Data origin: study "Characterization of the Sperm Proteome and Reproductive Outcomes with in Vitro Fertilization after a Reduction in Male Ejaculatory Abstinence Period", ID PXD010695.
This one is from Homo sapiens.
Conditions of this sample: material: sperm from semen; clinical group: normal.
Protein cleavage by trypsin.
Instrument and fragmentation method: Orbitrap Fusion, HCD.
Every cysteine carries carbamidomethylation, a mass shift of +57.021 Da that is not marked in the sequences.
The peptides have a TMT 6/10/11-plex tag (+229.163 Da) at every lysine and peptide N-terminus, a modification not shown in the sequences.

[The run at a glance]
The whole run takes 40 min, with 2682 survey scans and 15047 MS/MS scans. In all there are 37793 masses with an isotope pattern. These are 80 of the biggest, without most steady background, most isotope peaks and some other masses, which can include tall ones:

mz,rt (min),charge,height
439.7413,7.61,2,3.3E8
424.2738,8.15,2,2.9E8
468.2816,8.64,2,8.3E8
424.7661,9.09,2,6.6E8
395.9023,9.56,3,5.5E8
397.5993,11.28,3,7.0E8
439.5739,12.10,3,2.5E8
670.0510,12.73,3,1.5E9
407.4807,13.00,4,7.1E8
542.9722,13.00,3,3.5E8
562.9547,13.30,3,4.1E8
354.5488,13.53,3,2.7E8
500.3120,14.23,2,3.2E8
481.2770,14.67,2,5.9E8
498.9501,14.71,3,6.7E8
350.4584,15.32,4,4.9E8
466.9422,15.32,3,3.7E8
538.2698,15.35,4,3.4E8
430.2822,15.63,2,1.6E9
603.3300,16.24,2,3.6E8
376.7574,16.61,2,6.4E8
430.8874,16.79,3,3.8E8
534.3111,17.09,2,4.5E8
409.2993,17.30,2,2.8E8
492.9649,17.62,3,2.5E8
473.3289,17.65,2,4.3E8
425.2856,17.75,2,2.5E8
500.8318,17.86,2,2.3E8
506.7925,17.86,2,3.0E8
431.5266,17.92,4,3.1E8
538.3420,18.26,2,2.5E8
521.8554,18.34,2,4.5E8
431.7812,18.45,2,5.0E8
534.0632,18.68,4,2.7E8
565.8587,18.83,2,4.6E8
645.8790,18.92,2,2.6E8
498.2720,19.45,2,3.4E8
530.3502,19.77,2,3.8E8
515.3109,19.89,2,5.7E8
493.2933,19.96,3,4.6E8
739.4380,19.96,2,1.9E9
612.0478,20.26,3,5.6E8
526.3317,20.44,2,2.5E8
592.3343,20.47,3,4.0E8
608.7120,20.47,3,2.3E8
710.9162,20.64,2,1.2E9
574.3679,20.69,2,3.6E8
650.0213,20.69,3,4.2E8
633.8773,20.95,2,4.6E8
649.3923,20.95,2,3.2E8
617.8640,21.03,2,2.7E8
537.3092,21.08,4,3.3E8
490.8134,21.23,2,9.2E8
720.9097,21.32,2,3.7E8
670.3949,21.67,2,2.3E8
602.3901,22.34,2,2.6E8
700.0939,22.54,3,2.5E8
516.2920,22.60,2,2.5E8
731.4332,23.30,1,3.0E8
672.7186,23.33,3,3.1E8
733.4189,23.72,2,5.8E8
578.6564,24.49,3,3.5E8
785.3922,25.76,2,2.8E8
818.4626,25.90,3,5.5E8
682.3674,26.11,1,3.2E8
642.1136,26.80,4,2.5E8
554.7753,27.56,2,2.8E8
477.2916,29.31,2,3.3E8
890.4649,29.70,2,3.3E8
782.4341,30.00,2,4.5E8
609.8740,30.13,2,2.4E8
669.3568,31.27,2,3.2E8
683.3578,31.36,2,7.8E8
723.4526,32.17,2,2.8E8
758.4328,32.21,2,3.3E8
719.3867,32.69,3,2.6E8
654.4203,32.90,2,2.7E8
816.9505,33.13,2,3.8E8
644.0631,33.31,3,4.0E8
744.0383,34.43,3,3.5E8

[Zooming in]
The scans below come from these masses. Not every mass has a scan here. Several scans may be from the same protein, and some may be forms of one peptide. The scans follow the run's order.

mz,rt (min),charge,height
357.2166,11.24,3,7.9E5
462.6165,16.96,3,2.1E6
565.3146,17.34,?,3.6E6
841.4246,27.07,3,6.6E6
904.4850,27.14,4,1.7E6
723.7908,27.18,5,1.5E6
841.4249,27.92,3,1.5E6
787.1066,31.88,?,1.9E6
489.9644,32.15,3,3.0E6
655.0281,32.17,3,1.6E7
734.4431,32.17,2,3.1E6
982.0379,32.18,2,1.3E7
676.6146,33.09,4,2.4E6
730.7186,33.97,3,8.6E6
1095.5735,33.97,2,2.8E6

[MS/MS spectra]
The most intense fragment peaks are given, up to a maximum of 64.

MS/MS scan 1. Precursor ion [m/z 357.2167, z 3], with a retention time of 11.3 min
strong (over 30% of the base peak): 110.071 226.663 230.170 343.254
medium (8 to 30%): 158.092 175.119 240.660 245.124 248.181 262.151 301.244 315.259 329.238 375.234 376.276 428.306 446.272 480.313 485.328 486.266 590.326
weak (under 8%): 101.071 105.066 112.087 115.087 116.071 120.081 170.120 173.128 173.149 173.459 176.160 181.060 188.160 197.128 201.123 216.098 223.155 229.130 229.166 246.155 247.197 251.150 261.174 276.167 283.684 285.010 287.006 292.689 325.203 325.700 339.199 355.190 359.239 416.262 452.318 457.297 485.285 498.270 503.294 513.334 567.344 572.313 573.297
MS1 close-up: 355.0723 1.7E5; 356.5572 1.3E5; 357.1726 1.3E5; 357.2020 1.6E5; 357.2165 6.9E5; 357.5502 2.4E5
Candidate: LHSQLSR
Match confidence: very strong
From: Liprin-beta-2 (PPFIBP2, Q8ND30)
Peak annotations:
imm(H) 110.071
tag ion 230.170
b1 343.254
y1 175.119
a1 315.259
y3 375.234
y4-NH3 486.266
y5 590.326
y2 262.151
y1-NH3 158.092
b2 480.313
b2²⁺ 240.660
y2-NH3 245.124
internal SQ 216.098
y4 503.294
a2 452.318
imm(R-NH3) 112.087
internal LS-CO 173.128
internal LS 201.123
y5-H2O 572.313
b4-H2O²⁺ 339.199
y4-H2O 485.285
y5-NH3 573.297
b3 567.344
imm(Q) 101.071
y6-H2O²⁺ 355.190

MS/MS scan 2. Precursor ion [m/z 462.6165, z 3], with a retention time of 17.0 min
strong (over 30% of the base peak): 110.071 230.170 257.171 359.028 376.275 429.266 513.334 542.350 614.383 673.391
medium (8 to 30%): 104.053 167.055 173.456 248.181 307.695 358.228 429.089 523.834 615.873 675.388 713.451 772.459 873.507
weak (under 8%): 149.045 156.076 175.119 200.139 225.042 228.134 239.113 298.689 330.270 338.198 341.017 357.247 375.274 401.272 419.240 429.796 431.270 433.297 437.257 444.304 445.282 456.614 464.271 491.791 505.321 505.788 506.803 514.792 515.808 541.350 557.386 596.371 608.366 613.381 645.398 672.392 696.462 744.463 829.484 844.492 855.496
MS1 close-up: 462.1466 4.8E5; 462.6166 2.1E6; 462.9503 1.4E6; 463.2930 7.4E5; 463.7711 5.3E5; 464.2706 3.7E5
Candidate: QALMVTHK
Match confidence: very strong
From: Phospholipid-transporting ATPase IK (ATP8B3, O60423)
Peak annotations:
b4 673.391
b3 542.350
y1 376.275
y2 513.334
y2²⁺ 257.171
y3 614.383
b2 429.266
tag ion 230.170
imm(H) 110.071
b5 772.459
y3²⁺ 307.695
imm(M) 104.053
b6 873.507
y4 713.451
b1 358.228
a4 645.398
b6-H2O 855.496
p-H2O³⁺ 456.614
y3-H2O²⁺ 298.689
internal TH 239.113
y5 844.492
y3-H2O 596.371
a2 401.272
b7²⁺ 505.788
a5 744.463

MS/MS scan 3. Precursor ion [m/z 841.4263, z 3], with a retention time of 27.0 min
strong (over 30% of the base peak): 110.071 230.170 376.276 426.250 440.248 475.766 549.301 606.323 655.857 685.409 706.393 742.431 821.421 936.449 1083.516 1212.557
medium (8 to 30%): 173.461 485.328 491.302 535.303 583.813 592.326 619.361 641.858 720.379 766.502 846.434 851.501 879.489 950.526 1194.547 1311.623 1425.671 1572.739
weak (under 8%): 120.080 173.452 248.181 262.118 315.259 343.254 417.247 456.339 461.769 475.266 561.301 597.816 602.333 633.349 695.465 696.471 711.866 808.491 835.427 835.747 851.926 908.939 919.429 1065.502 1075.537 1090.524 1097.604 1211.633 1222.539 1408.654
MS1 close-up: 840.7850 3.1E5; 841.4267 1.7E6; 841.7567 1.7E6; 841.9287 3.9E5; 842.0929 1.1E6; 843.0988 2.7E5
Candidate: ILNN[Deamidated]GHAFNVEFDDSQDK
Match confidence: strong
Next best: ILN[Deamidated]NGHAFNVEFDDSQDK, very weak
From: Carbonic anhydrase 2 (CA2, P00918)
Peak annotations (top candidate):
b6²⁺ 440.248
b9²⁺ 606.323
b7²⁺ 475.766
b5 742.431
y7 1083.516
y1 376.276
y8 1212.557
y4 706.393
y6 936.449
imm(H) 110.071
b10²⁺ 655.857
b8²⁺ 549.301
tag ion 230.170
b4 685.409
y5 821.421
b11²⁺ 720.379
y2 491.302
b6 879.489
y10 1425.671
y9 1311.623
y8-H2O 1194.547
y3 619.361
b7 950.526
y11 1572.739
b1 343.254
b11-NH3²⁺ 711.866
p-NH3³⁺ 835.747
b8 1097.604
b14²⁺ 908.939
b2 456.339
y10-NH3 1408.654
y7-H2O 1065.502
imm(F) 120.080
y3-NH3 602.333
p-H2O³⁺ 835.427
b9 1211.633
y14²⁺ 919.429
a1 315.259
internal FN 262.118

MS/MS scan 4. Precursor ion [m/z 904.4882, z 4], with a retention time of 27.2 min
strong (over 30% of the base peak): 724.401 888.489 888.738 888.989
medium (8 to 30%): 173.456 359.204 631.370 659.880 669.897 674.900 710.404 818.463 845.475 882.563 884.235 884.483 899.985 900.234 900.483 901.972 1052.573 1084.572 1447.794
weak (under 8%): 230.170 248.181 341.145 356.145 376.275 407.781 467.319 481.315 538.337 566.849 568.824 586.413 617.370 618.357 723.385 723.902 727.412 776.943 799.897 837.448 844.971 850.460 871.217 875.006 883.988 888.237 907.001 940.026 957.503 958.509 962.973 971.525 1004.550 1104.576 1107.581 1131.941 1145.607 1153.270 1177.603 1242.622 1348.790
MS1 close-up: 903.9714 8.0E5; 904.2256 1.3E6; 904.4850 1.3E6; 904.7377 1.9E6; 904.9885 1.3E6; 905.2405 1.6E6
Candidate: KLNFNGEGEPEELM[Oxidation]VDNWRPAQPLK
Match confidence: very strong
From: Carbonic anhydrase 2 (CA2, P00918)
Peak annotations:
p-CH4SO⁴⁺ M+2 888.989
p-CH4SO⁴⁺ M+1 888.738
p-CH4SO⁴⁺ 888.489
b9²⁺ 724.401
y16-CH4SO²⁺ 1052.573
y9²⁺ 669.897
y16²⁺ 1084.572
b7²⁺ 631.370
p-NH3⁴⁺ M+1 900.483
p-NH3⁴⁺ 900.234
b9 1447.794
y12-CH4SO²⁺ 818.463
y6 882.563
b12²⁺ 901.972
p-H2O⁴⁺ 899.985
b8²⁺ 659.880
b13²⁺ 958.509
b11²⁺ 837.448
y16³⁺ 723.385
b5²⁺ 538.337
y3 586.413
y11²⁺ 776.943
b6²⁺ 566.849
y1 376.275
tag ion 230.170
y10²⁺ 727.412
y13-CH4SO²⁺ 875.006
y18-CH4SO²⁺ 1145.607
y14²⁺ 971.525
y18²⁺ 1177.603
b3²⁺ 407.781
y12²⁺ 850.460
b4²⁺ 481.315
y13²⁺ 907.001
internal EPE 356.145

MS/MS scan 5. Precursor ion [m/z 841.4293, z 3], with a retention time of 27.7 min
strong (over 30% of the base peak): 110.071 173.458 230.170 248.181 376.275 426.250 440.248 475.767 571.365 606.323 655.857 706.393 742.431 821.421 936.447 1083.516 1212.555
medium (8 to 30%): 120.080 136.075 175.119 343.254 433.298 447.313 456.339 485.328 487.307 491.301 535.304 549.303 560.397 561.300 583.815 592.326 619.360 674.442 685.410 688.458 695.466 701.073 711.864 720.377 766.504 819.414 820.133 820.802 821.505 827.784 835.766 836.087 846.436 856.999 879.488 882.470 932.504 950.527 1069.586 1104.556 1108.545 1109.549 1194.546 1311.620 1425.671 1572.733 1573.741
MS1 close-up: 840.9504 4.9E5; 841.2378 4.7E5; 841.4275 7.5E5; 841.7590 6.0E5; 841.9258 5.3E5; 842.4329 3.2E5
The same precursor as scan 3. A modification may sit on another residue here, which would move the fragments between the two sites. The peaks in common include that scan's y4, y5, y6, y7, y8, y9, y10 and y11.
Candidate: ILN[Deamidated]NGHAFNVEFDDSQDK
Match confidence: strong
Next best: ILNN[Deamidated]GHAFNVEFDDSQDK, very weak
From: Carbonic anhydrase 2 (CA2, P00918)
Peak annotations (top candidate):
b6²⁺ 440.248
b7²⁺ 475.767
b9²⁺ 606.323
y1 376.275
y7 1083.516
y8 1212.555
b5 742.431
imm(H) 110.071
tag ion 230.170
y4 706.393
b10²⁺ 655.857
y6 936.447
y5 821.421
b3 571.365
b8²⁺ 549.303
y10 1425.671
b11²⁺ 720.377
b6 879.488
y8-H2O 1194.546
b7 950.527
y9 1311.620
y2 491.301
b4 685.410
y11 M+1 1573.741
y11 1572.733
b2 456.339
b1 343.254
imm(F) 120.080
y3 619.360
b11-NH3²⁺ 711.864

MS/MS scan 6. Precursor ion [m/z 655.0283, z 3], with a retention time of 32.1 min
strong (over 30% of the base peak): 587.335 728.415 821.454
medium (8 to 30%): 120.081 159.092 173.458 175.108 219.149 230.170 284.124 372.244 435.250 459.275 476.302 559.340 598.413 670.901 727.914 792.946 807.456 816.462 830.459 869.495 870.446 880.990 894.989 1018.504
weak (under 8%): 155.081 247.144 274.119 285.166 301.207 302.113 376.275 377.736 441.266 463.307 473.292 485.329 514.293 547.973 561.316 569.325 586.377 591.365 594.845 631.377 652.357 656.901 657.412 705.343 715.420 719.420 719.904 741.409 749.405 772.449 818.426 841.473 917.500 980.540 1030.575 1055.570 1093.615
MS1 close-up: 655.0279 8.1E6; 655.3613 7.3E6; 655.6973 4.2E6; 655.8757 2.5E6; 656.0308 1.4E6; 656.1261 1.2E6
Candidate: AASQPGELKDWFVG
Match confidence: very strong
From: Carboxypeptidase E (CPE, P16870)
Peak annotations:
b10²⁺ 728.415
b4 587.335
b11²⁺ 821.454
imm(W) 159.092
b9²⁺ 670.901
b12²⁺ 894.989
imm(F) 120.081
tag ion 230.170
b3 459.275
b7 870.446
a4 559.340
internal PGE 284.124
y2 175.108
internal PGELKD 869.495
b2 372.244
internal FV-CO 219.149
b4-H2O 569.325
y6 980.540
internal LKD 586.377
internal DW 302.113
internal KD 473.292
b10-NH3²⁺ 719.904
b3-H2O 441.266
internal FV 247.144
b1 301.207
b6 741.409
internal PG 155.081
internal GELK 657.412
y7 1093.615
internal ELKD 715.420
internal DW-CO 274.119

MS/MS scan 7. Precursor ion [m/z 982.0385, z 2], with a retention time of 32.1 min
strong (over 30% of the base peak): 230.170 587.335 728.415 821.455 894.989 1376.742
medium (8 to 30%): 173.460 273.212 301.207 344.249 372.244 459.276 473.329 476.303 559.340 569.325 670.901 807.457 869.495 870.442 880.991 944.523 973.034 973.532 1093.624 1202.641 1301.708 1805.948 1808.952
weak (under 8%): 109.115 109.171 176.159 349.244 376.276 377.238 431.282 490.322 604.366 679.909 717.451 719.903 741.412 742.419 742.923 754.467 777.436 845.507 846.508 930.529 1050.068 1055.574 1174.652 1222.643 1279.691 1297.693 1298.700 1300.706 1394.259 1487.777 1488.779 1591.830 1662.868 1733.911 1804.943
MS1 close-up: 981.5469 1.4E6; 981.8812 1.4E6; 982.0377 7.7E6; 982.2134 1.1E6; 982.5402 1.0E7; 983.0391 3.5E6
The same neutral mass as scan 6, in a different charge state and at about the same time. Shared peaks include that scan's b3, b4, b6, b9²⁺, b10²⁺, b11²⁺, b12²⁺ and y7.
Candidate: AASQPGELKDWFVG
Match confidence: very strong
From: Carboxypeptidase E (CPE, P16870)
Peak annotations:
b10²⁺ 728.415
b4 587.335
tag ion 230.170
b12²⁺ 894.989
y10 1376.742
b11²⁺ 821.455
b3 459.276
b1 301.207
b2 372.244
b13²⁺ 944.523
a4 559.340
p-NH3²⁺ 973.532
internal PGELKD 869.495
b9²⁺ 670.901
a1 273.212
y7 1093.624
p-H2O²⁺ 973.034
b4-H2O 569.325
a2 344.249
y13 1662.868
y12 1591.830
y11-NH3 M+1 1488.779
internal PGELK 754.467
y11-NH3 1487.777
a3 431.282
y9 1279.691
b10-NH3²⁺ 719.903
b6 741.412

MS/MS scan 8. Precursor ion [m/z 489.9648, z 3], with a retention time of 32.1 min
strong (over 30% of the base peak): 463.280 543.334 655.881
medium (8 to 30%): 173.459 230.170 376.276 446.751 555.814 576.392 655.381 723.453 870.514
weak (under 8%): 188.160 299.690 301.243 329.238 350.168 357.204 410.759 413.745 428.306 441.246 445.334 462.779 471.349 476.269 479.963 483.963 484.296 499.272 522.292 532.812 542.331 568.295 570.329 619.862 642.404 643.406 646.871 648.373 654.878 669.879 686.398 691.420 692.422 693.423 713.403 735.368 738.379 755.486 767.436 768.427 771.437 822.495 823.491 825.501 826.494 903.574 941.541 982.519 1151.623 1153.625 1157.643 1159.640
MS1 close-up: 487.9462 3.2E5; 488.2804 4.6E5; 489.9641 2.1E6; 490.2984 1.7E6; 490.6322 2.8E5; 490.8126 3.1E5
Candidate: VVDVLDSIK + a sodium ion in place of a proton (+21.982 Da) (site open)
Match confidence: strong
From: Carbonic anhydrase 2 (CA2, P00918)
Peak annotations:
y6²⁺ 463.280
b3 543.334
y3 576.392
y1 376.276
tag ion 230.170
b1 329.238
b4 642.404
y8²⁺ 570.329
b2 428.306
a1 301.243
y4²⁺ 357.204
p-H2O³⁺ M+1 484.296
y2-H2O 471.349
b5 755.486
internal VLD[Cation:Na] 350.168
p-H2O³⁺ 483.963
y4 713.403
y5²⁺ 413.745

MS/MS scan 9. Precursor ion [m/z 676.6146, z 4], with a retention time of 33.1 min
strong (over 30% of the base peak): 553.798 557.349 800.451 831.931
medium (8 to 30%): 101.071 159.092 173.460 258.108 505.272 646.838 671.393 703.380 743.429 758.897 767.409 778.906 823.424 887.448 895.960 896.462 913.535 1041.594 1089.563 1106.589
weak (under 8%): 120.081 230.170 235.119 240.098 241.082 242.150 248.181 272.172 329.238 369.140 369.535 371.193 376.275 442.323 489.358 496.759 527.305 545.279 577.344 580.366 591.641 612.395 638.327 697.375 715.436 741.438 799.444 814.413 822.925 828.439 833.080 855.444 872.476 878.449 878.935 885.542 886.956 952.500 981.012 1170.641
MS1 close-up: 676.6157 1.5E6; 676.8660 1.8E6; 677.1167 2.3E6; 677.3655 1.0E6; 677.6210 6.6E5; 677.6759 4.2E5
Candidate: VLDWGLQEQLWPHMEALRPR
Match confidence: very strong
From: Inositol-3-phosphate synthase 1 (ISYNA1, Q9NPH2)
Peak annotations:
b5 800.451
y9²⁺ 553.798
y13²⁺ 831.931
b3 557.349
b6 913.535
y10²⁺ 646.838
y14-NH3²⁺ 887.448
y14²⁺ M+1 896.462
y14²⁺ 895.960
y11²⁺ 703.380
y12²⁺ 767.409
imm(W) 159.092
b4 743.429
y9 1106.589
y8²⁺ 505.272
y12-NH3²⁺ 758.897
y13-NH3²⁺ 823.424
internal QE 258.108
y9-NH3 1089.563
b7 1041.594
imm(Q) 101.071
a6 885.542
b1 329.238
internal PH 235.119
y2 272.172
y7 872.476
y13-H2O²⁺ 822.925
b2 442.323
tag ion 230.170
internal LQ 242.150
b8 1170.641
y14-H2O²⁺ 886.956
y5 612.395
internal QE-H2O 240.098
y16²⁺ 981.012
y15²⁺ 952.500
y10-NH3²⁺ 638.327
a4 715.436
y7-NH3 855.444
y8-NH3²⁺ 496.759
y9³⁺ 369.535
y6 741.438
internal LQE 371.193

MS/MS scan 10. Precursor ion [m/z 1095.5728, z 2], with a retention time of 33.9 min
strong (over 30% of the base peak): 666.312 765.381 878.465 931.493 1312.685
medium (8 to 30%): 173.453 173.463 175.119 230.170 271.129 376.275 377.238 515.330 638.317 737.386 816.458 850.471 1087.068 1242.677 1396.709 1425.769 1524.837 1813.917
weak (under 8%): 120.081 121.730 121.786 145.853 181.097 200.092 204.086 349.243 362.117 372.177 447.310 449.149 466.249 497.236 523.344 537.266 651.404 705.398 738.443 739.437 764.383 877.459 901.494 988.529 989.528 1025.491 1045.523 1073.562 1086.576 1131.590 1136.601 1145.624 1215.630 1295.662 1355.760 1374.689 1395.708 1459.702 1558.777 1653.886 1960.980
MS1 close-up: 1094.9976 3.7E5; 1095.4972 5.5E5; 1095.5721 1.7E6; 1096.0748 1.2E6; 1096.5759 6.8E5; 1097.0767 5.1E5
Candidate: FCEVIPGLNDTAENLLR
Match confidence: very strong
From: Inositol-3-phosphate synthase 1 (ISYNA1, Q9NPH2)
Peak annotations:
y12 1312.685
b5 878.465
b4 765.381
b3 666.312
y8 931.493
y7 816.458
tag ion 230.170
y13 1425.769
b1 377.238
p-NH3²⁺ 1087.068
a4 737.386
y14 1524.837
y16 1813.917
a5 850.471
y1 175.119
a3 638.317
y4 515.330
y11 1215.630
y12-NH3 1295.662
b10 1374.689
p-H2O²⁺ 1086.576
a1 349.243
b2 537.266
y9 1045.523
y15 1653.886
imm(F) 120.081
b8 1145.624
y8²⁺ 466.249
internal PGLND 497.236

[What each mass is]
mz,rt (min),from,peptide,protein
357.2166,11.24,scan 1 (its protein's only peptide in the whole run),LHSQLSR,PPFIBP2 (rests on one peptide)
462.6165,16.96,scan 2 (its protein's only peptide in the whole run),QALMVTHK,ATP8B3 (rests on one peptide)
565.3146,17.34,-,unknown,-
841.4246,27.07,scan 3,ILNN[Deamidated]GHAFNVEFDDSQDK (site uncertain),CA2
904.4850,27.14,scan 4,KLNFNGEGEPEELM[Oxidation]VDNWRPAQPLK,CA2
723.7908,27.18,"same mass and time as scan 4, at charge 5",KLNFNGEGEPEELM[Oxidation]VDNWRPAQPLK,CA2
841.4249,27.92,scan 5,ILN[Deamidated]NGHAFNVEFDDSQDK (site uncertain),CA2
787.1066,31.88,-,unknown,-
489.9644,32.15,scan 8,VVDVLDSIK with a sodium ion in place of a proton (+21.982 Da); the site is not settled,CA2
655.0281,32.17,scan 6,AASQPGELKDWFVG,CPE
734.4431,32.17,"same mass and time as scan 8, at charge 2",VVDVLDSIK + a sodium ion in place of a proton (+21.982 Da) (site open),CA2
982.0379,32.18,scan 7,AASQPGELKDWFVG,CPE
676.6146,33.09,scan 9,VLDWGLQEQLWPHMEALRPR,ISYNA1
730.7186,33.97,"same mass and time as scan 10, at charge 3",FCEVIPGLNDTAENLLR,ISYNA1
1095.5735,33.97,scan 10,FCEVIPGLNDTAENLLR,ISYNA1

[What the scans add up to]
- Scans 3, 4, 5 and 8: 3 peptides of Carbonic anhydrase 2 (CA2, P00918). These scans cover residues 59-76, 159-167 and 227-251 of its 260 residues.
- Scans 9 and 10: 2 peptides of Inositol-3-phosphate synthase 1 (ISYNA1, Q9NPH2). These scans cover residues 156-175 and 234-250 of its 558 residues.